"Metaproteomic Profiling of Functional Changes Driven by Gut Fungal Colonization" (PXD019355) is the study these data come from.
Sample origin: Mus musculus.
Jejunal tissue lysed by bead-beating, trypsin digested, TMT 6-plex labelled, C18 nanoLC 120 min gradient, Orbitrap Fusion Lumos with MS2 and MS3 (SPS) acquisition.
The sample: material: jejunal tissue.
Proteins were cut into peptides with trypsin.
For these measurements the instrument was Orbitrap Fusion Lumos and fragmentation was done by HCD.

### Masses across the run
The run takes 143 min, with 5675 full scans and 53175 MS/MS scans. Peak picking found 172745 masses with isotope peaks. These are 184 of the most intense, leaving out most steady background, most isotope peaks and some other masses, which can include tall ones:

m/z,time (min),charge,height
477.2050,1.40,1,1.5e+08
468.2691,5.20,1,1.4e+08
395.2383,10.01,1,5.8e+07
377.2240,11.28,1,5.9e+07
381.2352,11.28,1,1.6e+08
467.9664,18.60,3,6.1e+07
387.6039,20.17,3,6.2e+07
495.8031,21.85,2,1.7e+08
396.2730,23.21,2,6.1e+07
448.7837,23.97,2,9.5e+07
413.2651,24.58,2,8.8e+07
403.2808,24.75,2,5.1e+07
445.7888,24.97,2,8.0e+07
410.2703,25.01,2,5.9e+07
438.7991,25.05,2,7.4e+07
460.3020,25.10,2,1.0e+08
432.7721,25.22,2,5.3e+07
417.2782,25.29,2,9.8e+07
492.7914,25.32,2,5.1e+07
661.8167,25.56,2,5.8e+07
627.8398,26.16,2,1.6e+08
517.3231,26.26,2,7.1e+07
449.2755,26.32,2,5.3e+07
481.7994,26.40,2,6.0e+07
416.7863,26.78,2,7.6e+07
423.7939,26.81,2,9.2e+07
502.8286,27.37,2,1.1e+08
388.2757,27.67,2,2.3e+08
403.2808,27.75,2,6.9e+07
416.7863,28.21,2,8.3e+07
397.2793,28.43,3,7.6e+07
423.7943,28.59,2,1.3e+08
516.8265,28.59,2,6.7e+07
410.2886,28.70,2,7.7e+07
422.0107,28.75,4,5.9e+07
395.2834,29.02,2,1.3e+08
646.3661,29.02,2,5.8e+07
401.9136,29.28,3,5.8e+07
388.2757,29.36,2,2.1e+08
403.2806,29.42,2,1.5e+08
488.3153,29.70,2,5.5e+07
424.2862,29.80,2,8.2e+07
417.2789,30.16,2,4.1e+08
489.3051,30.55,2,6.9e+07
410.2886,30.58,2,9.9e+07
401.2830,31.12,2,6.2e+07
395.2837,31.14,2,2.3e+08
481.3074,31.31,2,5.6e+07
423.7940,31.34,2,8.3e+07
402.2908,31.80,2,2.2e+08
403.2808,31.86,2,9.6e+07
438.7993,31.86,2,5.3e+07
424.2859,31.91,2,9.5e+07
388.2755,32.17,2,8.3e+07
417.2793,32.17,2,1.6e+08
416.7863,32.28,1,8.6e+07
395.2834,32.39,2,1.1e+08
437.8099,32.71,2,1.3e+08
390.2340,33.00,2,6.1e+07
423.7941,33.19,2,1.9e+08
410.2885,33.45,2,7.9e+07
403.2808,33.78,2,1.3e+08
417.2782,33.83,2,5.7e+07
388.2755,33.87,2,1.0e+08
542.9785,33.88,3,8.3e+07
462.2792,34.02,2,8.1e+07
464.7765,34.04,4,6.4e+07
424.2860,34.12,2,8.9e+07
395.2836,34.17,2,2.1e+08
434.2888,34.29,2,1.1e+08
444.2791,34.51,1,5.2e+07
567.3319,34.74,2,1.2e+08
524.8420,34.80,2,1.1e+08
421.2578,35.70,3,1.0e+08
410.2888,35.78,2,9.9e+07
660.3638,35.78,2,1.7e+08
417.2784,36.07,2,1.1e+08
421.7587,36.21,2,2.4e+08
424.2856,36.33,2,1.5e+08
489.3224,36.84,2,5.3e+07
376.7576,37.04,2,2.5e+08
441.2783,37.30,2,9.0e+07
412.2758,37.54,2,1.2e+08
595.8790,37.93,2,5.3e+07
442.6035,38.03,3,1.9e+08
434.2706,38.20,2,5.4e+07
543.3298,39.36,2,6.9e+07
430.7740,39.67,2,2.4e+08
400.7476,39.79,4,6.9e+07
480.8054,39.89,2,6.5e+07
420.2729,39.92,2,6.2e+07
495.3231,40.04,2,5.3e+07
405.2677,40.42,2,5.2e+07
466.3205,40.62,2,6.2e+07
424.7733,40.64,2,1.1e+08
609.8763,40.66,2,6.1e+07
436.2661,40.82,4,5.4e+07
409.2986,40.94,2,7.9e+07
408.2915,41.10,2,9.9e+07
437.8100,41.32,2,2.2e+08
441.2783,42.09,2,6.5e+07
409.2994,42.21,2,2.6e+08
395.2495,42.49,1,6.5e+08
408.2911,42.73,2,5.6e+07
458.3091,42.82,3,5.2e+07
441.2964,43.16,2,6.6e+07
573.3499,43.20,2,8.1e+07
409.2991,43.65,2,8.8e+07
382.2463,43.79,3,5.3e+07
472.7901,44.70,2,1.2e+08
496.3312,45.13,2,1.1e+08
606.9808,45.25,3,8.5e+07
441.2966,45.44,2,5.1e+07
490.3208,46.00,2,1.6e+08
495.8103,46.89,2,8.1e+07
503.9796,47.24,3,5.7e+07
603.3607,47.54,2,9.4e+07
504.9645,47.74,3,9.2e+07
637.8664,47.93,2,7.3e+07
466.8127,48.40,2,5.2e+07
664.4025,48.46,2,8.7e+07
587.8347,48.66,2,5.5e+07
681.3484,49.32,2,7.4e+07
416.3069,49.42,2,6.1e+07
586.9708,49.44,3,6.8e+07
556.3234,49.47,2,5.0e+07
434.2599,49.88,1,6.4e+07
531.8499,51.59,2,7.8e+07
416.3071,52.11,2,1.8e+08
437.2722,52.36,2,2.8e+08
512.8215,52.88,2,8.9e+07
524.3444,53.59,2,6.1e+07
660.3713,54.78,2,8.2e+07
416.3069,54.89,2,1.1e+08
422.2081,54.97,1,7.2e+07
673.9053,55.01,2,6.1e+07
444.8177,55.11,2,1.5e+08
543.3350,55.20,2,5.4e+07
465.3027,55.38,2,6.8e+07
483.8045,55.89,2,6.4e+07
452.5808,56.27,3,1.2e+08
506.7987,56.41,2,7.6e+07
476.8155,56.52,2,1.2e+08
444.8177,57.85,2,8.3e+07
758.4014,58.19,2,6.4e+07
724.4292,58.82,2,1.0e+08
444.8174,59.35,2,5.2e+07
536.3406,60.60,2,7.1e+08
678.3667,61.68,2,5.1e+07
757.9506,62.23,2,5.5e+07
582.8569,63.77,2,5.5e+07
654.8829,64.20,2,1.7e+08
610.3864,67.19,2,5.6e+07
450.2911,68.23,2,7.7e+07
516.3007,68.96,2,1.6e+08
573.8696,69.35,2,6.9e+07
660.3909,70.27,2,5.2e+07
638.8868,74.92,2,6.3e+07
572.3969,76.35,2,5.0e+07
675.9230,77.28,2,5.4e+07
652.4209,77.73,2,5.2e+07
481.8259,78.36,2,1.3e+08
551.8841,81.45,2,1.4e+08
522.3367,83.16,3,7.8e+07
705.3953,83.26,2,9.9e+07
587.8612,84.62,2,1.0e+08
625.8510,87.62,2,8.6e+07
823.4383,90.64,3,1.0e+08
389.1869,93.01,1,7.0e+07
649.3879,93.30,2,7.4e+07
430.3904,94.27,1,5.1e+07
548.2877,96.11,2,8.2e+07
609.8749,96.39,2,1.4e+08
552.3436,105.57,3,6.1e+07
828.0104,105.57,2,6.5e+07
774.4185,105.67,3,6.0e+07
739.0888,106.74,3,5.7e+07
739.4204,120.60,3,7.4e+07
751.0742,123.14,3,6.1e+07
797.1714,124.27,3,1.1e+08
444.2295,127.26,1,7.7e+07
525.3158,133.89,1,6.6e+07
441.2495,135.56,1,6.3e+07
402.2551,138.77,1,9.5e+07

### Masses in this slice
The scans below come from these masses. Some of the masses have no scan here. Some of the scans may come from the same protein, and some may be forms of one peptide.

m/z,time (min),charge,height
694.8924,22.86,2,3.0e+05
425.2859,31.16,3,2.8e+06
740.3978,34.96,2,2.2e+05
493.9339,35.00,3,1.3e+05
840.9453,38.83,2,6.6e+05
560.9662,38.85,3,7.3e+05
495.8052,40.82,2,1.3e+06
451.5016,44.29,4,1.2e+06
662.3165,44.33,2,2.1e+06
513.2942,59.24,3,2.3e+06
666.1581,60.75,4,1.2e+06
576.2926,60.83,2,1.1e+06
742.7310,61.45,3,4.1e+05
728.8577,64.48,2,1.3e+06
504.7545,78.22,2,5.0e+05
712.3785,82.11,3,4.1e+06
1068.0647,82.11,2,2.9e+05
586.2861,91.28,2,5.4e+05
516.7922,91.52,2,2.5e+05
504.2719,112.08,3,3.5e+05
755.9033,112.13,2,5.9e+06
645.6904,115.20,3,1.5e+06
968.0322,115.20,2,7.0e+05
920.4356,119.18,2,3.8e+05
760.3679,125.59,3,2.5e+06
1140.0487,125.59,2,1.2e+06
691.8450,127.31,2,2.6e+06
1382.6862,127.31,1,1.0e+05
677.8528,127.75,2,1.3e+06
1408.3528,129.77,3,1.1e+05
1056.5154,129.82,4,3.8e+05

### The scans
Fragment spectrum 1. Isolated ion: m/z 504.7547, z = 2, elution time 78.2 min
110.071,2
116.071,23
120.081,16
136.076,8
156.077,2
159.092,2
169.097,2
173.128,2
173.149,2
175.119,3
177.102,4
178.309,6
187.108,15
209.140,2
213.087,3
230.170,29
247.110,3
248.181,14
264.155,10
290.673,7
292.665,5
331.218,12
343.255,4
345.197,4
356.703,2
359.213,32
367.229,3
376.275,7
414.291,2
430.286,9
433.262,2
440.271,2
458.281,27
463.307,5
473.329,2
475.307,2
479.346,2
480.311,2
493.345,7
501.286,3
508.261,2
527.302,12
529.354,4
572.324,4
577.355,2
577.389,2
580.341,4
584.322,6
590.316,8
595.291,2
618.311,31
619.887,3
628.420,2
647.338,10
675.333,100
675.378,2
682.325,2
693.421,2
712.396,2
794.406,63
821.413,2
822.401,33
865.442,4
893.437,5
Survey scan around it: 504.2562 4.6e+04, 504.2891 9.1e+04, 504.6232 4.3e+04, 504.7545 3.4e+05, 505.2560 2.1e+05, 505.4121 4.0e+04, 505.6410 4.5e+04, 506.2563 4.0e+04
Putative peptide: [TMT6plex]-EVC[Carbamidomethyl]GFAP
Reliability: firm, 98%
Ion assignments: y1 at 116.07 | F immonium at 120.08 | y2-H2O at 169.10 | y2 at 187.11 | cleaved tag at 230.17 | a1 at 331.22 | b1 at 359.21 | a2 at 430.29 | b2-H2O at 440.27 | b2 at 458.28 | a3 at 590.32 | b3 at 618.31 | a4 at 647.34 | b4 at 675.33 | a5 at 794.41 | b5 at 822.40 | a6 at 865.44 | b6 at 893.44

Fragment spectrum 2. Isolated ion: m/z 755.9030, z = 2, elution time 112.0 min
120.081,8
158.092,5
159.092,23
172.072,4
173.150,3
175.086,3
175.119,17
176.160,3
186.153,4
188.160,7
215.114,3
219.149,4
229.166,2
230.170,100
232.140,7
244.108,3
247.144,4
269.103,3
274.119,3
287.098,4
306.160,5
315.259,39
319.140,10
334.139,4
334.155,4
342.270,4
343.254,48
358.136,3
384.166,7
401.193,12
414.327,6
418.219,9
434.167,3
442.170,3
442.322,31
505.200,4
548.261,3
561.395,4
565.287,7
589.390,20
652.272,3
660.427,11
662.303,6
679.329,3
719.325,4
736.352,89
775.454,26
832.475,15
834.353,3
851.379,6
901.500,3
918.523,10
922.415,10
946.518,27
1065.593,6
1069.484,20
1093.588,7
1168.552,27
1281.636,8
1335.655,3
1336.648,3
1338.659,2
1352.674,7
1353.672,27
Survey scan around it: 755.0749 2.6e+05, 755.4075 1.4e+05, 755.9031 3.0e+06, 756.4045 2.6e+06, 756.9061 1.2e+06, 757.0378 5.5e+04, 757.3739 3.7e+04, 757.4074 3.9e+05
Putative peptide: [TMT6plex]-IVFADGNFWGR
Reliability: firm, 99%
Ion assignments: F immonium at 120.08 | y1-NH3 at 158.09 | W immonium at 159.09 | internal GN at 172.07 | y1 at 175.12 | y2-NH3 at 215.11 | internal VF-CO at 219.15 | cleaved tag at 230.17 | y2 at 232.14 | internal WG at 244.11 | internal VF at 247.14 | internal DGN at 287.10 | internal FW-CO at 306.16 | a1 at 315.26 | internal GNF at 319.14 | internal FAD at 334.14 | internal FW at 334.16 | b1 at 343.25 | internal ADGN at 358.14 | y3-NH3 at 401.19 | a2 at 414.33 | y3 at 418.22 | internal DGNF at 434.17 | b2 at 442.32 | y4-NH3 at 548.26 | a3 at 561.40 | y4 at 565.29 | b3 at 589.39 | b4 at 660.43 | y5-NH3 at 662.30 | y5 at 679.33 | y6-NH3 at 719.33 | y6 at 736.35 | b5 at 775.45 | b6 at 832.48 | y7-NH3 at 834.35 | y7 at 851.38 | a7 at 918.52 | y8 at 922.42 | b7 at 946.52 | a8 at 1065.59 | y9 at 1069.48 | b8 at 1093.59 | y10 at 1168.55

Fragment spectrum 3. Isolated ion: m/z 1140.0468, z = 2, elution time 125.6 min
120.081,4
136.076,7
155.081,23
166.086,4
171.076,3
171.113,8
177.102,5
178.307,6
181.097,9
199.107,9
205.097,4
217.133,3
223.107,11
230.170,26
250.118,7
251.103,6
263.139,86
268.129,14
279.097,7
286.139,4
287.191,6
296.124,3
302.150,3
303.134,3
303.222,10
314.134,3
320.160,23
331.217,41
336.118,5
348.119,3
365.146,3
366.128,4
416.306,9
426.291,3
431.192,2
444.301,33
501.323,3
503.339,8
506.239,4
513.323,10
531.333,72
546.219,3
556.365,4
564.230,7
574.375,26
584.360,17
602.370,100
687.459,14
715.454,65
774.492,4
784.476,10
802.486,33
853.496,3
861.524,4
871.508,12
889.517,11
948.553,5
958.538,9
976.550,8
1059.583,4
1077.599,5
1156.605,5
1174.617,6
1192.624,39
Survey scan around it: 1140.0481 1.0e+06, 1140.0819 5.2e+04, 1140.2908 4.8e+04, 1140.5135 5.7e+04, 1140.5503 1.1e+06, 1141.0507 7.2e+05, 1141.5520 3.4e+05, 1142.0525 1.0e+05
Putative peptide: [TMT6plex]-TLSAISSSTDPTSYDGFGPF
Reliability: firm, 99%
Ion assignments: F immonium at 120.08 | Y immonium at 136.08 | internal GP at 155.08 | y1 at 166.09 | internal PT-CO at 171.11 | internal GF-CO at 177.10 | internal PT-H2O at 181.10 | internal PT at 199.11 | internal GF at 205.10 | internal SY-CO at 223.11 | cleaved tag at 230.17 | internal SY at 251.10 | y2 at 263.14 | internal PTS-H2O at 268.13 | internal YD at 279.10 | internal PTS at 286.14 | internal TDP-H2O at 296.12 | y3-H2O at 302.15 | a1 at 303.22 | internal TDP at 314.13 | y3 at 320.16 | b1 at 331.22 | internal YDG at 336.12 | internal SYD-H2O at 348.12 | internal SYD at 366.13 | a2 at 416.31 | b2-H2O at 426.29 | b2 at 444.30 | a3 at 503.34 | b3-H2O at 513.32 | b3 at 531.33 | internal PTSYD at 564.23 | a4 at 574.38 | b4-H2O at 584.36 | b4 at 602.37 | a5 at 687.46 | b5 at 715.45 | a6 at 774.49 | b6-H2O at 784.48 | b6 at 802.49 | a7 at 861.52 | b7-H2O at 871.51 | b7 at 889.52 | a8 at 948.55 | b8-H2O at 958.54 | b8 at 976.55 | b9-H2O at 1059.58 | b9 at 1077.60 | b10-H2O at 1174.62 | b10 at 1192.62

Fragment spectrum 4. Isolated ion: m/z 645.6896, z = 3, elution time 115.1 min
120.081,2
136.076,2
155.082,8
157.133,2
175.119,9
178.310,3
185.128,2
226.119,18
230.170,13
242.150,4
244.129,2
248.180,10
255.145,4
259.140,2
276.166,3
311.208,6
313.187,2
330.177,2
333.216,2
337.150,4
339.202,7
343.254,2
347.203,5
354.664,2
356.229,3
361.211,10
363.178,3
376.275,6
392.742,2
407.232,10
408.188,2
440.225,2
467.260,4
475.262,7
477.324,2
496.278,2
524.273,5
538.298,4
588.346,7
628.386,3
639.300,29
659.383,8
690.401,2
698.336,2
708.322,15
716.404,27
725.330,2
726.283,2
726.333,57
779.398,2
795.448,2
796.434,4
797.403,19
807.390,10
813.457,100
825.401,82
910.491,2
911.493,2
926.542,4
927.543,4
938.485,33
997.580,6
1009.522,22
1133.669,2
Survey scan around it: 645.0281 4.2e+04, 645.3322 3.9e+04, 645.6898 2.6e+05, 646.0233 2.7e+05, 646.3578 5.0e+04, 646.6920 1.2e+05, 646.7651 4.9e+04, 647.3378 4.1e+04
Putative peptide: [TMT6plex]-MYDSVLALPGALQATR
Reliability: firm, 99%
Ion assignments: Y immonium at 136.08 | internal PG at 155.08 | internal LA-CO at 157.13 | y1 at 175.12 | internal LA at 185.13 | internal PGA at 226.12 | cleaved tag at 230.17 | internal LQ at 242.15 | y2-NH3 at 259.14 | y2 at 276.17 | internal ALQ at 313.19 | y3-NH3 at 330.18 | a1 at 333.22 | internal ALPG at 339.20 | y3 at 347.20 | b1 at 361.21 | y8++ at 407.23 | internal PGALQ at 467.26 | y4 at 475.26 | a2 at 496.28 | b2 at 524.27 | internal PGALQA at 538.30 | y5 at 588.35 | b3 at 639.30 | y6 at 659.38 | a4 at 698.34 | b4-H2O at 708.32 | y7 at 716.40 | b4 at 726.33 | y8-H2O at 795.45 | y8-NH3 at 796.43 | a5 at 797.40 | b5-H2O at 807.39 | y8 at 813.46 | b5 at 825.40 | a6 at 910.49 | a6 iso1 at 911.49 | y9 at 926.54 | y9 iso1 at 927.54 | b6 at 938.49 | y10 at 997.58 | b7 at 1009.52

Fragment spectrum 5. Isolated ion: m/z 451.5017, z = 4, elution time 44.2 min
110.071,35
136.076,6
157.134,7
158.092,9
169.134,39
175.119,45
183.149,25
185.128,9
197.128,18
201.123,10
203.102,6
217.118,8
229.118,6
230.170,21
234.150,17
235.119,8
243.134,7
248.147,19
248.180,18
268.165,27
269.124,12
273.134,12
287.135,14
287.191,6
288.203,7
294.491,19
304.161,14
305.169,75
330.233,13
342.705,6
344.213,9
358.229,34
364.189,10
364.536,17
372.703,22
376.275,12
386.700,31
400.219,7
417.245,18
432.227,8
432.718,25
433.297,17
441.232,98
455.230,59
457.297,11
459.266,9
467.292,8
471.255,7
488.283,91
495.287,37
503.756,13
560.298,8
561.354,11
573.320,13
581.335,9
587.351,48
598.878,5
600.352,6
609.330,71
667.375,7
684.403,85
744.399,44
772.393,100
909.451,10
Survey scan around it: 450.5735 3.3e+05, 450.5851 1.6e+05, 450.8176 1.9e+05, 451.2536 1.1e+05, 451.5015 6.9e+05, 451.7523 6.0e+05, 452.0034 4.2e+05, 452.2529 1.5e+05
Putative peptide: [TMT6plex]-GAHNYHPLPVALER
Reliability: firm, 99%
Ion assignments: H immonium at 110.07 | Y immonium at 136.08 | internal AL-CO at 157.13 | y1-NH3 at 158.09 | internal PV-CO at 169.13 | y1 at 175.12 | internal AL at 185.13 | internal PV at 197.13 | cleaved tag at 230.17 | internal HP at 235.12 | internal LE at 243.13 | b3++ at 248.15 | internal PVA at 268.17 | y2-NH3 at 287.14 | b1 at 287.19 | y2 at 304.16 | b4++ at 305.17 | a2 at 330.23 | y6++ at 342.71 | b2 at 358.23 | b5++ at 386.70 | y3-NH3 at 400.22 | y3 at 417.25 | b6++ at 455.23 | a3 at 467.29 | y4-NH3 at 471.26 | y4 at 488.28 | b3 at 495.29 | b7++ at 503.76 | b8++ at 560.30 | a4 at 581.34 | y5 at 587.35 | b4 at 609.33 | y6-NH3 at 667.38 | y6 at 684.40 | a5 at 744.40 | b5 at 772.39 | b6 at 909.45

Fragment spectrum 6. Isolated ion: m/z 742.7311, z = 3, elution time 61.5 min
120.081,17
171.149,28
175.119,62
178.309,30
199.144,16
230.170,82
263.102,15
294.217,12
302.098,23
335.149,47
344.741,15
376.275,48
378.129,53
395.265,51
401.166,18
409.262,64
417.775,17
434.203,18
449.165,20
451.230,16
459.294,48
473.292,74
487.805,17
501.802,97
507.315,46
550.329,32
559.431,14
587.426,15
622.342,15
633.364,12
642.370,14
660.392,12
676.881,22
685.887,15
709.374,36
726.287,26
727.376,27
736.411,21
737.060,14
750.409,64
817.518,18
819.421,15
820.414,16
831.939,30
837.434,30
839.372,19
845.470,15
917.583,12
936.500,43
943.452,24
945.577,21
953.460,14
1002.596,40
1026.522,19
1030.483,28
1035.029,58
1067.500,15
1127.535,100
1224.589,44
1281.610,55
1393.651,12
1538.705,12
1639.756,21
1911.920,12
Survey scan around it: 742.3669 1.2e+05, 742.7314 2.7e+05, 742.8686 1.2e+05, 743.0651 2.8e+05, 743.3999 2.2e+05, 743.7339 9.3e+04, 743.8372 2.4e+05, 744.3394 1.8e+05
Putative peptide: [TMT6plex]-K[TMT6plex]TEQGPPSSEYIFER
Reliability: firm, 99%
Ion assignments: F immonium at 120.08 | y1 at 175.12 | cleaved tag at 230.17 | b1++ at 294.22 | b2++ at 344.74 | internal PSSE at 401.17 | b3++ at 409.26 | y3-NH3 at 434.20 | y3 at 451.23 | b4++ at 473.29 | b5++ at 501.80 | b6++ at 550.33 | a1 at 559.43 | b1 at 587.43 | b8-H2O++ at 633.36 | b8++ at 642.37 | b9-H2O++ at 676.88 | b9++ at 685.89 | y5 at 727.38 | parent-NH3+++ at 737.06 | b10++ at 750.41 | b3 at 817.52 | b11++ at 831.94 | a4 at 917.58 | y7 at 943.45 | b4 at 945.58 | b5 at 1002.60 | y8 at 1030.48 | y9 at 1127.54 | y10 at 1224.59 | y11 at 1281.61 | y13 at 1538.71 | y14 at 1639.76

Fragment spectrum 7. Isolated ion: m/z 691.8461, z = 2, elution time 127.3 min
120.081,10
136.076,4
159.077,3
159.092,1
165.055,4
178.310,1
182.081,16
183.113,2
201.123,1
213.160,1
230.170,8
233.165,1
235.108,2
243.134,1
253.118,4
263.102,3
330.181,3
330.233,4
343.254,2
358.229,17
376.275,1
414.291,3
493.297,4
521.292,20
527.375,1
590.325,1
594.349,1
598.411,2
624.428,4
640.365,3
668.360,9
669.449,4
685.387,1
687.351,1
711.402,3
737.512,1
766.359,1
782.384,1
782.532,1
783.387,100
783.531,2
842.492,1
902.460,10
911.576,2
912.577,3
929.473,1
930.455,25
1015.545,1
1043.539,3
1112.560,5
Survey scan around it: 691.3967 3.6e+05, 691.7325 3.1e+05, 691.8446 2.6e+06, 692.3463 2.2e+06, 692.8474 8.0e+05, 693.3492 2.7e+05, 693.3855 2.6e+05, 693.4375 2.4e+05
Putative peptide: [TMT6plex]-QYFDFLSAY
Reliability: firm, 99%
Ion assignments: F immonium at 120.08 | Y immonium at 136.08 | internal SA at 159.08 | y1 at 182.08 | internal LS-H2O at 183.11 | internal LS at 201.12 | cleaved tag at 230.17 | y2-H2O at 235.11 | y2 at 253.12 | internal FD at 263.10 | a1 at 330.23 | b1 at 358.23 | a2 at 493.30 | b2 at 521.29 | a3 at 640.37 | b3 at 668.36 | b4-NH3 at 766.36 | b4 at 783.39 | a5 at 902.46 | b5 at 930.46 | a6 at 1015.55 | b6 at 1043.54 | b7-H2O at 1112.56

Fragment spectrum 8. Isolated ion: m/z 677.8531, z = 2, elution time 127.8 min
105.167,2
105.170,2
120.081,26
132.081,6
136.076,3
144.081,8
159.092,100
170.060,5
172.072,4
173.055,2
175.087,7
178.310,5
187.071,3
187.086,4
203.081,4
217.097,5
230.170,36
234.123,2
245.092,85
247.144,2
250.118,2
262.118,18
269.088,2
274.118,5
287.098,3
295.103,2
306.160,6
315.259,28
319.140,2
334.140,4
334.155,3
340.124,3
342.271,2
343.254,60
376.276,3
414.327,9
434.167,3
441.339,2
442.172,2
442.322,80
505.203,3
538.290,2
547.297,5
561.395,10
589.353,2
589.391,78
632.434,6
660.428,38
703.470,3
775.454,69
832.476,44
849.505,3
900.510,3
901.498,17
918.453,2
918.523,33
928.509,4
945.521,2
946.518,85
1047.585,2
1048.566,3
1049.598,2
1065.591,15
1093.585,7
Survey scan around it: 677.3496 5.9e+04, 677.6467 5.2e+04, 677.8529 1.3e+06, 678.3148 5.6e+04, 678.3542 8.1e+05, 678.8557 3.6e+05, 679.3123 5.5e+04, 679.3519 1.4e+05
Compared with scan 2, this peptide measures about 156.10 Da lighter. Shared peaks include scan 2's b1, b2, b3, b4, b5, b6, b7 and b8. Moved by the same mass: scan 2's y3 to 262.12 (y2 here).
Putative peptide: [TMT6plex]-IVFADGNFWG
Reliability: firm, 99%
Ion assignments: F immonium at 120.08 | W immonium at 159.09 | internal GN at 172.07 | internal DG at 173.06 | internal AD at 187.07 | cleaved tag at 230.17 | internal VF at 247.14 | y2 at 262.12 | internal DGN at 287.10 | internal FW-CO at 306.16 | a1 at 315.26 | internal GNF at 319.14 | internal FAD at 334.14 | internal FW at 334.16 | b1 at 343.25 | a2 at 414.33 | internal DGNF at 434.17 | b2 at 442.32 | a3 at 561.40 | b3 at 589.39 | a4 at 632.43 | b4 at 660.43 | b5 at 775.45 | b6 at 832.48 | a7 at 918.52 | b7-H2O at 928.51 | b7 at 946.52 | a8 at 1065.59 | b8 at 1093.59

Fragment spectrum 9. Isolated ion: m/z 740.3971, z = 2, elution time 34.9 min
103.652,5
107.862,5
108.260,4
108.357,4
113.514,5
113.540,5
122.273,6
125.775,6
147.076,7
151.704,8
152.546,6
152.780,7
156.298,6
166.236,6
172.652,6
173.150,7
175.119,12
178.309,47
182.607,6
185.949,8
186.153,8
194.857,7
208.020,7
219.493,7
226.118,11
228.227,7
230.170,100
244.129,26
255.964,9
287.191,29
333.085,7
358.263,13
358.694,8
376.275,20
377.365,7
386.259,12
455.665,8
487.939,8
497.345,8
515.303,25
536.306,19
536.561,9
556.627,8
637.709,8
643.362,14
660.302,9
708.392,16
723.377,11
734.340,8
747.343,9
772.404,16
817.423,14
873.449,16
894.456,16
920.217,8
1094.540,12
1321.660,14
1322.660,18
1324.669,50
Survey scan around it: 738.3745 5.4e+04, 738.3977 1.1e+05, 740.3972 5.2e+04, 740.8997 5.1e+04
Putative peptide: [TMT6plex]-GVEAGETAC[Carbamidomethyl]K[TMT6plex]
Reliability: firm, 99%
Ion assignments: cleaved tag at 230.17 | b1 at 287.19 | a2 at 358.26 | y1 at 376.28 | b2 at 386.26 | b3 at 515.30 | y2 at 536.31 | b5 at 643.36 | y4 at 708.39 | b6 at 772.40 | b7 at 873.45 | y6 at 894.46 | y8 at 1094.54

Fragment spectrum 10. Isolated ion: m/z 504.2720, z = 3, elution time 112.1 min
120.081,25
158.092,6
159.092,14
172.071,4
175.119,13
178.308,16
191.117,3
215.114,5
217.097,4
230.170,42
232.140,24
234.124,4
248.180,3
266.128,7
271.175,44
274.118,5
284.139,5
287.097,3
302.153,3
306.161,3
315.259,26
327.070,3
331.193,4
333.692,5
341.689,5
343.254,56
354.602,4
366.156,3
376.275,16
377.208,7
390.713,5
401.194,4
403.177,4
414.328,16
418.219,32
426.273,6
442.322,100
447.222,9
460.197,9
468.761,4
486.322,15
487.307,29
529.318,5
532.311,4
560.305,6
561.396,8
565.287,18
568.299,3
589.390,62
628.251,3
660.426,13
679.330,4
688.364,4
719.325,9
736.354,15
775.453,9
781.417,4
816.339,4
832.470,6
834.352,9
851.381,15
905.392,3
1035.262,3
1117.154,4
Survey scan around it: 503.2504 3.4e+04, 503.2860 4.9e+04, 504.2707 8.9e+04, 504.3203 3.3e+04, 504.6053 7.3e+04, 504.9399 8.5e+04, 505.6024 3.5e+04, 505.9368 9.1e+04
The same neutral mass as scan 2, in a different charge state and at about the same time. Recurring here: scan 2's b6, y1, y2, y3, y4, y5, y6 and y7.
Putative peptide: [TMT6plex]-IVFADGNFWGR
Reliability: firm, 99%
Ion assignments: F immonium at 120.08 | y1-NH3 at 158.09 | W immonium at 159.09 | internal GN at 172.07 | y1 at 175.12 | y2-NH3 at 215.11 | cleaved tag at 230.17 | y2 at 232.14 | internal DGN at 287.10 | a1 at 315.26 | b1 at 343.25 | y3-NH3 at 401.19 | a2 at 414.33 | y3 at 418.22 | b2 at 442.32 | a3 at 561.40 | y4 at 565.29 | b3 at 589.39 | b4 at 660.43 | y5 at 679.33 | y6-NH3 at 719.33 | y6 at 736.35 | b5 at 775.45 | b6 at 832.47 | y7-NH3 at 834.35 | y7 at 851.38 | y8-NH3 at 905.39

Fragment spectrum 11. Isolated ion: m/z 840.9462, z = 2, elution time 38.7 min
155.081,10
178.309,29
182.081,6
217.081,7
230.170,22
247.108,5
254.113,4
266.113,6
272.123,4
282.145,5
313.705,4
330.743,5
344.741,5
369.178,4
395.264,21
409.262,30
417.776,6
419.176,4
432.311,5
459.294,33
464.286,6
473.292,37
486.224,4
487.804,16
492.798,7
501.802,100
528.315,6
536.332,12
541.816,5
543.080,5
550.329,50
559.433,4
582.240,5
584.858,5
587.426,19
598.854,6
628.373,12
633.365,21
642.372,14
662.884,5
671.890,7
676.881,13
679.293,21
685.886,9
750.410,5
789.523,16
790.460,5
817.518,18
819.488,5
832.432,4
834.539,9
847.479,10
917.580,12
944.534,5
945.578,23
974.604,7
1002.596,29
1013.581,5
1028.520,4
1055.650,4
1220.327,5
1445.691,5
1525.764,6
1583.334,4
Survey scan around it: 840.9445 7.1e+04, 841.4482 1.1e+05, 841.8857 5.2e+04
Relative to scan 6, the neutral mass is about 545.29 Da lighter. Recurring here: that scan's b3, b4, b5, b5++, b6++, b8++, b9++ and b10++. Moved by the same mass: that scan's y5 to 182.08 (y1 here), y9 to 582.24 (y5 here), y10 to 679.29 (y6 here).
Putative peptide: [TMT6plex]-K[TMT6plex]TEQGPPSSEY
Reliability: firm, 99%
Ion assignments: internal GP at 155.08 | y1 at 182.08 | internal SE at 217.08 | cleaved tag at 230.17 | internal PSS-H2O at 254.11 | internal PSS at 272.12 | internal PPS at 282.15 | internal PPSS at 369.18 | b5-H2O++ at 492.80 | b5++ at 501.80 | b6-NH3++ at 541.82 | b6++ at 550.33 | a1 at 559.43 | y5 at 582.24 | b1 at 587.43 | b7++ at 598.85 | b8-H2O++ at 633.37 | b8++ at 642.37 | b9-H2O++ at 676.88 | y6 at 679.29 | b9++ at 685.89 | b10++ at 750.41 | a3 at 789.52 | b3 at 817.52 | parent-NH3++ at 832.43 | a4 at 917.58 | b4 at 945.58 | a5 at 974.60 | b5 at 1002.60

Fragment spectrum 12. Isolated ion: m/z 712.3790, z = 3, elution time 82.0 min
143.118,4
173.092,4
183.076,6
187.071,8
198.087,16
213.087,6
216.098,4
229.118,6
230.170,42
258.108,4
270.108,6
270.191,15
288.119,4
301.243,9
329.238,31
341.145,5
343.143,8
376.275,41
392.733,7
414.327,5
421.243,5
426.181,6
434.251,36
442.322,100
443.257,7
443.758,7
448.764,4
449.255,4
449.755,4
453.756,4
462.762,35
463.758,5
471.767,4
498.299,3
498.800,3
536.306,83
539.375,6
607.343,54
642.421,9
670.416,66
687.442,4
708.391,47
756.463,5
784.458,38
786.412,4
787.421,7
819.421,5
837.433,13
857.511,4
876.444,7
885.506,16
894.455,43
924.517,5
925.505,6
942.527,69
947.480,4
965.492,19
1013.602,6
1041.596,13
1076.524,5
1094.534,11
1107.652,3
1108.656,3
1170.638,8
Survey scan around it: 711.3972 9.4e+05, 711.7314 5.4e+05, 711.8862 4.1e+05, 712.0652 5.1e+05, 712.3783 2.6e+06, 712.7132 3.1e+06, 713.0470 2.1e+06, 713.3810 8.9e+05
Compared with scan 9, this peptide measures about 655.34 Da heavier. Shared peaks include that scan's y1, y2, y4, y6 and y8. Shifted by that mass: scan 9's b1 to 942.53 (b7 here), b2 to 1041.60 (b8 here), b3 to 1170.64 (b9 here).
Putative peptide: [TMT6plex]-VLPMNTGVEAGETAC[Carbamidomethyl]K[TMT6plex]
Reliability: firm, 99%
Ion assignments: internal TA at 173.09 | internal GE at 187.07 | internal NT-H2O at 198.09 | internal NT at 216.10 | internal VE at 229.12 | cleaved tag at 230.17 | internal EAG at 258.11 | internal GET-H2O at 270.11 | internal GET at 288.12 | a1 at 301.24 | b1 at 329.24 | internal PMN at 343.14 | y1 at 376.28 | a2 at 414.33 | b2 at 442.32 | y2 at 536.31 | b3 at 539.38 | y3 at 607.34 | a4 at 642.42 | b4 at 670.42 | y4 at 708.39 | a5 at 756.46 | b5 at 784.46 | y5-H2O at 819.42 | y5 at 837.43 | a6 at 857.51 | y6-H2O at 876.44 | b6 at 885.51 | y6 at 894.46 | b7-H2O at 924.52 | b7-NH3 at 925.51 | b7 at 942.53 | y7-H2O at 947.48 | y7 at 965.49 | a8 at 1013.60 | b8 at 1041.60 | y8-H2O at 1076.52 | y8 at 1094.53 | b9 at 1170.64

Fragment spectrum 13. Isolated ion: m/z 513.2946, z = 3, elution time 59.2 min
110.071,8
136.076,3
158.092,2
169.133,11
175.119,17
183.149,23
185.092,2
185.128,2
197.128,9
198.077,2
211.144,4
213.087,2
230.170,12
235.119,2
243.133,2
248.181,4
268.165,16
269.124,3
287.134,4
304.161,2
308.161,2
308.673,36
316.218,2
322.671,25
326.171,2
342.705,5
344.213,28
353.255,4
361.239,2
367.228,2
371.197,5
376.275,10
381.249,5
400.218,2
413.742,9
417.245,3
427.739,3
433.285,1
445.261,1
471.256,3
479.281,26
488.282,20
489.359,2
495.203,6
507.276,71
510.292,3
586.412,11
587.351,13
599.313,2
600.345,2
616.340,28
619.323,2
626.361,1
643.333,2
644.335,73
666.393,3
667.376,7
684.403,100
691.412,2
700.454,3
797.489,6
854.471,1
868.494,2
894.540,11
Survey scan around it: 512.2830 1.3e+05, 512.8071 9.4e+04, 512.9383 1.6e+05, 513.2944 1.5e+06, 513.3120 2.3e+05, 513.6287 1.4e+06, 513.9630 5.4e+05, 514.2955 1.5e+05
Compared with scan 5, this peptide measures about 265.12 Da lighter. The peaks in common include scan 5's y1, y2, y3, y4, y5, y6 and y6++. Shifted by that mass, divided by the ion's charge: that scan's b4 to 344.21 (b1 here), b5 to 507.28 (b2 here), b6 to 644.34 (b3 here), b6++ to 322.67 (b3++ here), b7++ to 371.20 (b4++ here).
Putative peptide: [TMT6plex]-NYHPLPVALER
Reliability: firm, 99%
Ion assignments: H immonium at 110.07 | Y immonium at 136.08 | y1-NH3 at 158.09 | internal PV-CO at 169.13 | y1 at 175.12 | internal PL-CO at 183.15 | internal AL at 185.13 | internal PV at 197.13 | internal PL at 211.14 | cleaved tag at 230.17 | internal HP at 235.12 | internal LE at 243.13 | internal PVA at 268.17 | y2-NH3 at 287.13 | y2 at 304.16 | a1 at 316.22 | b3++ at 322.67 | y6++ at 342.71 | b1 at 344.21 | b4++ at 371.20 | internal LPVA at 381.25 | y3-NH3 at 400.22 | y3 at 417.25 | b5++ at 427.74 | y4-NH3 at 471.26 | a2 at 479.28 | y4 at 488.28 | b2 at 507.28 | internal PVALE at 510.29 | y5 at 587.35 | a3 at 616.34 | b3 at 644.34 | y6-H2O at 666.39 | y6-NH3 at 667.38 | y6 at 684.40 | y7 at 797.49 | b5 at 854.47 | y8 at 894.54

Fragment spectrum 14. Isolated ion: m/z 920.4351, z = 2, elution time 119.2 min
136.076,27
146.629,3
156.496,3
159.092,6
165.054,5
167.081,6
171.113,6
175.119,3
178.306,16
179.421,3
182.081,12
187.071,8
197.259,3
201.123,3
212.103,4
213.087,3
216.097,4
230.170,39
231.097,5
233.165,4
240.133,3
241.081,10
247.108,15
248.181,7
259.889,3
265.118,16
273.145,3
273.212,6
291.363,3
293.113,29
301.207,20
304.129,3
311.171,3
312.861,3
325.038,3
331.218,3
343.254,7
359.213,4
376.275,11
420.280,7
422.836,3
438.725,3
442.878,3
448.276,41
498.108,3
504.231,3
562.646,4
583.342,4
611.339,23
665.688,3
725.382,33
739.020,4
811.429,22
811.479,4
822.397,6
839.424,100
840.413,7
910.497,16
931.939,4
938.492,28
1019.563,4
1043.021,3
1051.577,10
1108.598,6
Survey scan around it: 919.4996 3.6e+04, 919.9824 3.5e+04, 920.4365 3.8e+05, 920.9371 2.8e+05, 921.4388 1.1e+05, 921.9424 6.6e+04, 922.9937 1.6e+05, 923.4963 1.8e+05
Putative peptide: [TMT6plex]-AFYNNVLGEYEEY
Reliability: firm, 99%
Ion assignments: Y immonium at 136.08 | internal LG at 171.11 | y1 at 182.08 | internal GE at 187.07 | cleaved tag at 230.17 | a1 at 273.21 | y2-H2O at 293.11 | b1 at 301.21 | a2 at 420.28 | b2 at 448.28 | a3 at 583.34 | b3 at 611.34 | b4 at 725.38 | a5 at 811.43 | b5-NH3 at 822.40 | b5 at 839.42 | a6 at 910.50 | b6 at 938.49 | b7 at 1051.58 | b8 at 1108.60

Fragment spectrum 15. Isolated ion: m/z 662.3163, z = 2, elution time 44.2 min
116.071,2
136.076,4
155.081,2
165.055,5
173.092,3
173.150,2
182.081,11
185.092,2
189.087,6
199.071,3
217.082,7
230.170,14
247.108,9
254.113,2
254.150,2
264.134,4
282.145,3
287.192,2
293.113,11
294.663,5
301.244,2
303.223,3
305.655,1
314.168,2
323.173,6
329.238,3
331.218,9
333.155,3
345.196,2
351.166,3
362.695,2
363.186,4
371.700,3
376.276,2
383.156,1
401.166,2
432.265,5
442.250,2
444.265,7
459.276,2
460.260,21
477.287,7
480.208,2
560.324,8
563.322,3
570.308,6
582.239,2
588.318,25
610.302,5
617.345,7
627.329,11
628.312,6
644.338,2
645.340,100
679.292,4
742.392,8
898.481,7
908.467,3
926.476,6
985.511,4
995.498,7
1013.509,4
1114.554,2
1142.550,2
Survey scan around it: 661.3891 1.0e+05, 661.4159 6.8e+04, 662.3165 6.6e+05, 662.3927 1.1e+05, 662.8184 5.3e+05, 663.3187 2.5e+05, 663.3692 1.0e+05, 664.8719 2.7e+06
Relative to scan 11, the neutral mass is about 357.26 Da lighter. Shared peaks include scan 11's y1, y5 and y6. Moved by the same mass: scan 11's b3 to 460.26 (b2 here), b4 to 588.32 (b3 here), b5 to 645.34 (b4 here).
Putative peptide: [TMT6plex]-TEQGPPSSEY
Reliability: firm, 99%
Ion assignments: Y immonium at 136.08 | internal GP at 155.08 | y1 at 182.08 | internal PS at 185.09 | internal SE-CO at 189.09 | internal SE-H2O at 199.07 | internal SE at 217.08 | cleaved tag at 230.17 | internal PPS-H2O at 264.13 | internal PPS at 282.15 | y2-H2O at 293.11 | a1 at 303.22 | b1 at 331.22 | internal PSSE at 401.17 | a2 at 432.27 | b2-H2O at 442.25 | b2 at 460.26 | a3 at 560.32 | b3-H2O at 570.31 | y5 at 582.24 | b3 at 588.32 | a4 at 617.35 | b4-H2O at 627.33 | b4-NH3 at 628.31 | b4 at 645.34 | y6 at 679.29 | b5 at 742.39 | a7 at 898.48 | b7-H2O at 908.47 | b7 at 926.48 | a8 at 985.51 | b8-H2O at 995.50 | b8 at 1013.51 | a9 at 1114.55 | b9 at 1142.55

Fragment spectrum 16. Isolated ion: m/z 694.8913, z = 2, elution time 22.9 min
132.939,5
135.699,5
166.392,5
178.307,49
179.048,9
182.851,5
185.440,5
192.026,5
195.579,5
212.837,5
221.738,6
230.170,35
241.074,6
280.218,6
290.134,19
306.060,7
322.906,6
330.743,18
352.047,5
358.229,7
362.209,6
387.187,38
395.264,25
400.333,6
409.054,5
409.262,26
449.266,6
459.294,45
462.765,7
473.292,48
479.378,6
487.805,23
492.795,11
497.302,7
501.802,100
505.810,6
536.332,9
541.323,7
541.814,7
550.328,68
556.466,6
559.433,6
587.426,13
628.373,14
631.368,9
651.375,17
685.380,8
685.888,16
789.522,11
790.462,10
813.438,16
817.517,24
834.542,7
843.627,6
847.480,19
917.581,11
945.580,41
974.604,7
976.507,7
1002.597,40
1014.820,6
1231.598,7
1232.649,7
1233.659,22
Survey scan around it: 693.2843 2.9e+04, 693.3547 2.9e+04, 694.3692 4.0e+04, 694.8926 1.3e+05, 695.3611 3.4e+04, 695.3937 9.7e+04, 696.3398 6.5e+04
Relative to scan 11, this peptide measures about 292.11 Da lighter. The peaks in common include that scan's b1, b3, b4, b5, b5++ and b6++. Shifted by that mass: scan 11's y5 to 290.13 (y3 here), y6 to 387.19 (y4 here).
Putative peptide: [TMT6plex]-K[TMT6plex]TEQGPPSS
Reliability: good, 95%
Ion assignments: cleaved tag at 230.17 | y3 at 290.13 | y4 at 387.19 | b4++ at 473.29 | b5-H2O++ at 492.80 | b5++ at 501.80 | b6-H2O++ at 541.32 | b6-NH3++ at 541.81 | b6++ at 550.33 | a1 at 559.43 | b1 at 587.43 | parent-H2O++ at 685.89 | a3 at 789.52 | b3 at 817.52 | a4 at 917.58 | b4 at 945.58 | a5 at 974.60 | b5 at 1002.60

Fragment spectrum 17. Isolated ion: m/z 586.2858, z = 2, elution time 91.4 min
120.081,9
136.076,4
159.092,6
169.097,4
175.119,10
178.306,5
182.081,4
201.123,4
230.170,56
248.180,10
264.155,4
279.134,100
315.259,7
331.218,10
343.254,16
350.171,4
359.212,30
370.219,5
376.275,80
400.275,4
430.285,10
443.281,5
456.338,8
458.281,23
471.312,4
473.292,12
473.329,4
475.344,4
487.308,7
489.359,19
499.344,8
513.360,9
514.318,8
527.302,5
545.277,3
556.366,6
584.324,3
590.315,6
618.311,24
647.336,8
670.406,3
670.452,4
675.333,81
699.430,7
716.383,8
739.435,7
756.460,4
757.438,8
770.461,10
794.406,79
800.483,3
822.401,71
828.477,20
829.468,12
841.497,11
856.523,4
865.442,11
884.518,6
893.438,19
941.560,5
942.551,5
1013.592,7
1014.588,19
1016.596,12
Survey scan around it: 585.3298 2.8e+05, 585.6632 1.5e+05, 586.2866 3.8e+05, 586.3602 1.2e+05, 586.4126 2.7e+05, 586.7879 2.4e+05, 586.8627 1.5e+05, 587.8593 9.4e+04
Compared with scan 1, this peptide measures about 163.06 Da heavier. Recurring here: that scan's b1, b2, b3, b4, b5 and b6. Shifted by that mass: that scan's y1 to 279.13 (y2 here), y2 to 350.17 (y3 here).
Putative peptide: [TMT6plex]-EVC[Carbamidomethyl]GFAPY
Reliability: firm, 99%
Ion assignments: F immonium at 120.08 | Y immonium at 136.08 | internal AP at 169.10 | y1 at 182.08 | cleaved tag at 230.17 | y2 at 279.13 | a1 at 331.22 | y3 at 350.17 | b1 at 359.21 | a2 at 430.29 | b2 at 458.28 | a3 at 590.32 | b3 at 618.31 | a4 at 647.34 | b4 at 675.33 | a5 at 794.41 | b5 at 822.40 | a6 at 865.44 | b6 at 893.44

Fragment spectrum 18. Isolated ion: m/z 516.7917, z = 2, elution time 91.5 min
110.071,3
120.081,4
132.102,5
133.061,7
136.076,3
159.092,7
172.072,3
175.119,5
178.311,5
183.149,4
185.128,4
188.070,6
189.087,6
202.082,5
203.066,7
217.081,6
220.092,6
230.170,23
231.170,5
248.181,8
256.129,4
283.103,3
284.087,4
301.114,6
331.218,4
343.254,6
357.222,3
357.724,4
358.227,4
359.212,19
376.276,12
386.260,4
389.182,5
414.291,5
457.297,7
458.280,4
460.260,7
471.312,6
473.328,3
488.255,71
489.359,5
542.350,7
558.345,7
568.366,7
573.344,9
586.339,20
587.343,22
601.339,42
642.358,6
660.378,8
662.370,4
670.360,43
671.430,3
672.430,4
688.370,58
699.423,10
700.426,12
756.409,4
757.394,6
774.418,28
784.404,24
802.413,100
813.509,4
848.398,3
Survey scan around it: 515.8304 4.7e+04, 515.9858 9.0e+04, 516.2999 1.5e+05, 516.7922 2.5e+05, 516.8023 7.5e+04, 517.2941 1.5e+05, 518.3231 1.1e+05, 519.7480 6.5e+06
Putative peptide: [TMT6plex]-EELSNVL
Reliability: firm, 98%
Ion assignments: y1 at 132.10 | internal SN at 202.08 | cleaved tag at 230.17 | y2 at 231.17 | a1 at 331.22 | b1 at 359.21 | a2 at 460.26 | b2 at 488.26 | a3 at 573.34 | b3 at 601.34 | a4 at 660.38 | b4-H2O at 670.36 | b4 at 688.37 | a5 at 774.42 | b5-H2O at 784.40 | b5 at 802.41

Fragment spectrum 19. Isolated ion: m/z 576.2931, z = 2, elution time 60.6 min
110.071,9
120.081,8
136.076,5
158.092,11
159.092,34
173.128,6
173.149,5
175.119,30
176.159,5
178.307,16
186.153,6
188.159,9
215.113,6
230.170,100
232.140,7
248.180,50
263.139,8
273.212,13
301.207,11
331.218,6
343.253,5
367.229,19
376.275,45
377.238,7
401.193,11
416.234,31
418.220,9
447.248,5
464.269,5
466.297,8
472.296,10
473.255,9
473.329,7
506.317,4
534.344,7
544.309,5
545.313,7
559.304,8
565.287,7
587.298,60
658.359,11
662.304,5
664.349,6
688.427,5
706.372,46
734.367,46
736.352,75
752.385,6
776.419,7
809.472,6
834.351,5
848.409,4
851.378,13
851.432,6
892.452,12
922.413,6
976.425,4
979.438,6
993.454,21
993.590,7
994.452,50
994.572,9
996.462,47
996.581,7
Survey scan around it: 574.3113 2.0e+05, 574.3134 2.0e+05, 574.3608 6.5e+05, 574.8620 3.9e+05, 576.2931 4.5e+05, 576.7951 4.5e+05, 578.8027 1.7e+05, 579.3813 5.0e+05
Compared with scan 2, the neutral mass is about 359.22 Da lighter. Shared peaks include that scan's y1, y2, y3, y4, y6 and y7. Moved by the same mass: scan 2's b4 to 301.21 (b1 here), b5 to 416.23 (b2 here), b6 to 473.26 (b3 here), b7 to 587.30 (b4 here), b8 to 734.37 (b5 here).
Putative peptide: [TMT6plex]-ADGNFWGR
Reliability: firm, 99%
Ion assignments: F immonium at 120.08 | y1-NH3 at 158.09 | W immonium at 159.09 | y1 at 175.12 | y2-NH3 at 215.11 | cleaved tag at 230.17 | y2 at 232.14 | a1 at 273.21 | b1 at 301.21 | y3-NH3 at 401.19 | b2 at 416.23 | y3 at 418.22 | b3 at 473.26 | a4 at 559.30 | y4 at 565.29 | b4 at 587.30 | y5-NH3 at 662.30 | a5 at 706.37 | b5 at 734.37 | y6 at 736.35 | y7-NH3 at 834.35 | y7 at 851.38

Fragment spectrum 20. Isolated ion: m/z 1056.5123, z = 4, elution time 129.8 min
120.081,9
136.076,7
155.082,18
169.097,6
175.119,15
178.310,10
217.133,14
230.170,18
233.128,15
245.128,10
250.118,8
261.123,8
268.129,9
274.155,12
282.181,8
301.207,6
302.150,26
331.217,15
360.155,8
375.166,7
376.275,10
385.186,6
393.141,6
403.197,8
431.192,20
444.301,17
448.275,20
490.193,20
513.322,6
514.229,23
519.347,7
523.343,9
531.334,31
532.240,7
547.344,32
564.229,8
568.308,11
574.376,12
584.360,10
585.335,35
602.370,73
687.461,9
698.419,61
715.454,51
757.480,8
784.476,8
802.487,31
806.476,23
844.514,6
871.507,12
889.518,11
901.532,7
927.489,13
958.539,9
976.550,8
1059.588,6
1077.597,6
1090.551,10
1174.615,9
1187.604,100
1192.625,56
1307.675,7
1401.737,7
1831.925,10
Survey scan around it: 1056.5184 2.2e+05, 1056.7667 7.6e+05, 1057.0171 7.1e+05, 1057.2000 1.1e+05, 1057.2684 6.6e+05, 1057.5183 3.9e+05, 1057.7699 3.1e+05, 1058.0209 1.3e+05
Relative to scan 3, the neutral mass is about 1943.94 Da heavier. Shared peaks include scan 3's b3, b4, b5, b6, b7, b8, b9 and b10.
Putative peptide: [TMT6plex]-TLSAISSSTDPTSYDGFGPFMPGFETIPYNDLPALER
Reliability: firm, 99%
Ion assignments: F immonium at 120.08 | Y immonium at 136.08 | internal GP at 155.08 | internal PA at 169.10 | y1 at 175.12 | internal PF-CO at 217.13 | cleaved tag at 230.17 | internal PY-CO at 233.13 | internal PF at 245.13 | internal PY at 261.12 | internal LPA at 282.18 | internal FGP at 302.15 | b1 at 331.22 | internal PYN at 375.17 | internal YND at 393.14 | internal PGFE at 431.19 | b2 at 444.30 | internal PYND at 490.19 | b3-H2O at 513.32 | b3 at 531.33 | internal PGFET at 532.24 | internal PTSYD at 564.23 | y5-NH3 at 568.31 | a4 at 574.38 | b4-H2O at 584.36 | y5 at 585.34 | b4 at 602.37 | a5 at 687.46 | y6 at 698.42 | b5 at 715.45 | b6-H2O at 784.48 | b6 at 802.49 | b7-H2O at 871.51 | b7 at 889.52 | y8 at 927.49 | b8-H2O at 958.54 | b8 at 976.55 | b9-H2O at 1059.59 | b9 at 1077.60 | y9 at 1090.55 | b10-H2O at 1174.62 | y10 at 1187.60 | b10 at 1192.63 | y12 at 1401.74 | y16 at 1831.93

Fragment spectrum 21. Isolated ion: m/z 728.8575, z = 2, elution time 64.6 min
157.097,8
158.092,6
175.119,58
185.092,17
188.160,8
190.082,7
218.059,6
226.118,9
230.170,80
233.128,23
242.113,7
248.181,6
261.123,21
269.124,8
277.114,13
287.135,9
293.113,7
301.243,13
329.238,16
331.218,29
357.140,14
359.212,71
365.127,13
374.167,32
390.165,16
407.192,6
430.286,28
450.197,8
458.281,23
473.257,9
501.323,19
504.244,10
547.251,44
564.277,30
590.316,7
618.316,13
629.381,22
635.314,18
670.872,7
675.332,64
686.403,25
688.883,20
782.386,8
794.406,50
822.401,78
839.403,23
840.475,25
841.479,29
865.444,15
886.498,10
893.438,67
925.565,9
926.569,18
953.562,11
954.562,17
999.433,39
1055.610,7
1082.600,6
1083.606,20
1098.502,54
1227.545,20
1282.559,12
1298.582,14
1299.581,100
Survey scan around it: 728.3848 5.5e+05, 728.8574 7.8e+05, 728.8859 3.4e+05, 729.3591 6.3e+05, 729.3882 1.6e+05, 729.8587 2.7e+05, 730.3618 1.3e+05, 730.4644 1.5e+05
Against scan 17, the neutral mass is about 285.14 Da heavier. The peaks in common include scan 17's b1, b2, b3, b4, b5 and b6. Moved by the same mass: scan 17's y2 to 564.28 (y4 here), y3 to 635.31 (y5 here).
Putative peptide: [TMT6plex]-EVC[Carbamidomethyl]GFAPYER
Reliability: firm, 99%
Ion assignments: y1-NH3 at 158.09 | y1 at 175.12 | internal C[Carbamidomethyl]G at 218.06 | cleaved tag at 230.17 | internal PY-CO at 233.13 | internal PY at 261.12 | y2-NH3 at 287.14 | internal YE at 293.11 | a1 at 331.22 | b1 at 359.21 | internal C[Carbamidomethyl]GF at 365.13 | internal PYE at 390.17 | a2 at 430.29 | y3-NH3 at 450.20 | b2 at 458.28 | y4-NH3 at 547.25 | y4 at 564.28 | a3 at 590.32 | b3 at 618.32 | y5 at 635.31 | b4 at 675.33 | y6 at 782.39 | a5 at 794.41 | b5 at 822.40 | y7 at 839.40 | a6 at 865.44 | b6 at 893.44 | y8 at 999.43 | y9 at 1098.50

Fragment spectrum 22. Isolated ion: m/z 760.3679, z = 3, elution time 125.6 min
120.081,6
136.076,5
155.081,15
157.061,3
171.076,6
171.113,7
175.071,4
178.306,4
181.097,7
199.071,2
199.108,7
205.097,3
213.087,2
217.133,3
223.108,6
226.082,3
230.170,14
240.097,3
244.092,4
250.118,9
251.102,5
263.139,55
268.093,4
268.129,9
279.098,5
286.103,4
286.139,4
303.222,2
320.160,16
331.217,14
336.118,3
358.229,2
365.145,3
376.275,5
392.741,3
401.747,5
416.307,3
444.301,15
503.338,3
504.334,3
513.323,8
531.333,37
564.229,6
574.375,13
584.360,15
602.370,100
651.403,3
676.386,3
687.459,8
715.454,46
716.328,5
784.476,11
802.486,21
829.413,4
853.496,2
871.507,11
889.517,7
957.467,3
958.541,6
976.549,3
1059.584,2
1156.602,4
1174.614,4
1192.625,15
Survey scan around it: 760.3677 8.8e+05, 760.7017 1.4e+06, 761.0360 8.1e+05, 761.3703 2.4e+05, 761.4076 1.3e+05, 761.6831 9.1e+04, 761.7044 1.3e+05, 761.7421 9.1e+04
Same neutral mass as scan 3, at another charge and at about the same time. Shared peaks include scan 3's b4, b5, b6, b7, b8, b10, y2 and y3.
Putative peptide: [TMT6plex]-TLSAISSSTDPTSYDGFGPF
Reliability: firm, 99%
Ion assignments: F immonium at 120.08 | Y immonium at 136.08 | internal GP at 155.08 | internal SS-H2O at 157.06 | internal PT-CO at 171.11 | internal SS at 175.07 | internal PT-H2O at 181.10 | internal PT at 199.11 | internal GF at 205.10 | internal DP at 213.09 | internal SY-CO at 223.11 | cleaved tag at 230.17 | internal SY at 251.10 | y2 at 263.14 | internal PTS-H2O at 268.13 | internal YD at 279.10 | internal PTS at 286.14 | a1 at 303.22 | y3 at 320.16 | b1 at 331.22 | internal YDG at 336.12 | a2 at 416.31 | b2 at 444.30 | a3 at 503.34 | b3-H2O at 513.32 | b3 at 531.33 | internal PTSYD at 564.23 | a4 at 574.38 | b4-H2O at 584.36 | b4 at 602.37 | a5 at 687.46 | b5 at 715.45 | b6-H2O at 784.48 | b6 at 802.49 | b7-H2O at 871.51 | b7 at 889.52 | b8-H2O at 958.54 | b8 at 976.55 | b9-H2O at 1059.58 | b10-H2O at 1174.61 | b10 at 1192.63

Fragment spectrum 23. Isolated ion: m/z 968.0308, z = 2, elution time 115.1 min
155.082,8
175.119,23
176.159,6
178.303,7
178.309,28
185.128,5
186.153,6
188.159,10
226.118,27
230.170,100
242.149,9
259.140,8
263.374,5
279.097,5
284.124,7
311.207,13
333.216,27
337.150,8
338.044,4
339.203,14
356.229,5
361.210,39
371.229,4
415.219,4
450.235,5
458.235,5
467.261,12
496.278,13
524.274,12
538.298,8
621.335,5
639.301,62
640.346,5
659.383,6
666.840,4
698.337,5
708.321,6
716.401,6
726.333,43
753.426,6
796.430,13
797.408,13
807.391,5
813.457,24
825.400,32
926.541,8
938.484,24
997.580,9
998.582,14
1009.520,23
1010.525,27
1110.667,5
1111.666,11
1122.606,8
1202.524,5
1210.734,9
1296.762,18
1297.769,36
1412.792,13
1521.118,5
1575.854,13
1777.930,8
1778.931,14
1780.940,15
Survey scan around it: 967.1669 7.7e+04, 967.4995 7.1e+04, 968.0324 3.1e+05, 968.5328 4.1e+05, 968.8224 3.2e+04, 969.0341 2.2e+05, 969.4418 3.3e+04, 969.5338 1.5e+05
The same neutral mass as scan 4, in a different charge state and at about the same time. Recurring here: that scan's b6, b7, y1, y6, y7, y8, y9 and y10.
Putative peptide: [TMT6plex]-MYDSVLALPGALQATR
Reliability: firm, 99%
Ion assignments: internal PG at 155.08 | y1 at 175.12 | internal LA at 185.13 | internal PGA at 226.12 | cleaved tag at 230.17 | internal LQ at 242.15 | y2-NH3 at 259.14 | internal YD at 279.10 | a1 at 333.22 | internal ALPG at 339.20 | b1 at 361.21 | internal SVLA at 371.23 | internal DSVL at 415.22 | y4-NH3 at 458.24 | internal PGALQ at 467.26 | a2 at 496.28 | b2 at 524.27 | internal PGALQA at 538.30 | b3 at 639.30 | y6 at 659.38 | a4 at 698.34 | b4-H2O at 708.32 | y7 at 716.40 | b4 at 726.33 | y8-NH3 at 796.43 | a5 at 797.41 | b5-H2O at 807.39 | y8 at 813.46 | b5 at 825.40 | y9 at 926.54 | b6 at 938.48 | y10 at 997.58 | b7 at 1009.52 | b7 iso1 at 1010.53 | y11 at 1110.67 | b8 at 1122.61 | y13 at 1296.76

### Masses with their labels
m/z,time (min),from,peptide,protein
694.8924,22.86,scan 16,[TMT6plex]-K[TMT6plex]TEQGPPSS,Oat
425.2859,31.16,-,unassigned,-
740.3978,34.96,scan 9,[TMT6plex]-GVEAGETAC[Carbamidomethyl]K[TMT6plex],Oat
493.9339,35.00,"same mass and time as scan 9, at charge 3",[TMT6plex]-GVEAGETAC[Carbamidomethyl]K[TMT6plex],Oat
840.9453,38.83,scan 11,[TMT6plex]-K[TMT6plex]TEQGPPSSEY,Oat
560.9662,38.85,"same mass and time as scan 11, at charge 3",[TMT6plex]-K[TMT6plex]TEQGPPSSEY,Oat
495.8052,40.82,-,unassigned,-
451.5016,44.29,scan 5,[TMT6plex]-GAHNYHPLPVALER,Oat
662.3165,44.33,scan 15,[TMT6plex]-TEQGPPSSEY,Oat
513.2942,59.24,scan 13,[TMT6plex]-NYHPLPVALER,Oat
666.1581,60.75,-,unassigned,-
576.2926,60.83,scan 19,[TMT6plex]-ADGNFWGR,Oat
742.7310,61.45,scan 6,[TMT6plex]-K[TMT6plex]TEQGPPSSEYIFER,Oat
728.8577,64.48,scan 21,[TMT6plex]-EVC[Carbamidomethyl]GFAPYER,Rpl36
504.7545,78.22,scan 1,[TMT6plex]-EVC[Carbamidomethyl]GFAP,Rpl36
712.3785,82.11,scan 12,[TMT6plex]-VLPMNTGVEAGETAC[Carbamidomethyl]K[TMT6plex],Oat
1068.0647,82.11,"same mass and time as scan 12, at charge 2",[TMT6plex]-VLPMNTGVEAGETAC[Carbamidomethyl]K[TMT6plex],Oat
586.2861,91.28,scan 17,[TMT6plex]-EVC[Carbamidomethyl]GFAPY,Rpl36
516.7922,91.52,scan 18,[TMT6plex]-EELSNVL,Rpl36
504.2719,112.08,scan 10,[TMT6plex]-IVFADGNFWGR,Oat
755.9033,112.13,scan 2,[TMT6plex]-IVFADGNFWGR,Oat
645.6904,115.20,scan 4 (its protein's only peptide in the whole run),[TMT6plex]-MYDSVLALPGALQATR,Cldn7 (rests on one peptide)
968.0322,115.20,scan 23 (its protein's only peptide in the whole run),[TMT6plex]-MYDSVLALPGALQATR,Cldn7 (rests on one peptide)
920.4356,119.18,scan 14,[TMT6plex]-AFYNNVLGEYEEY,Oat
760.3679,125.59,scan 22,[TMT6plex]-TLSAISSSTDPTSYDGFGPF,Oat
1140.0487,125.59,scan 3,[TMT6plex]-TLSAISSSTDPTSYDGFGPF,Oat
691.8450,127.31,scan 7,[TMT6plex]-QYFDFLSAY,Oat
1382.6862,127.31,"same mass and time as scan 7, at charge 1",[TMT6plex]-QYFDFLSAY,Oat
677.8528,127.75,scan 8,[TMT6plex]-IVFADGNFWG,Oat
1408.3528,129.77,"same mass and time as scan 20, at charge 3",[TMT6plex]-TLSAISSSTDPTSYDGFGPFMPGFETIPYNDLPALER,Oat
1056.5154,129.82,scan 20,[TMT6plex]-TLSAISSSTDPTSYDGFGPFMPGFETIPYNDLPALER,Oat

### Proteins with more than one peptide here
- Scans 1, 17, 18 and 21: 4 peptides of Large ribosomal subunit protein eL36 (Rpl36, P47964). These scans cover residues 46-55 and 88-94 of its 105 residues.
- Scans 2, 3, 5, 6, 7, 8, 9, 10, 11, 12, 13, 14, 15, 16, 19, 20 and 22: 15 peptides of Ornithine aminotransferase, mitochondrial (Oat, P29758). These scans cover residues 32-46, 51-64, 77-85, 114-126, 136-151 and 170-217 of its 439 residues.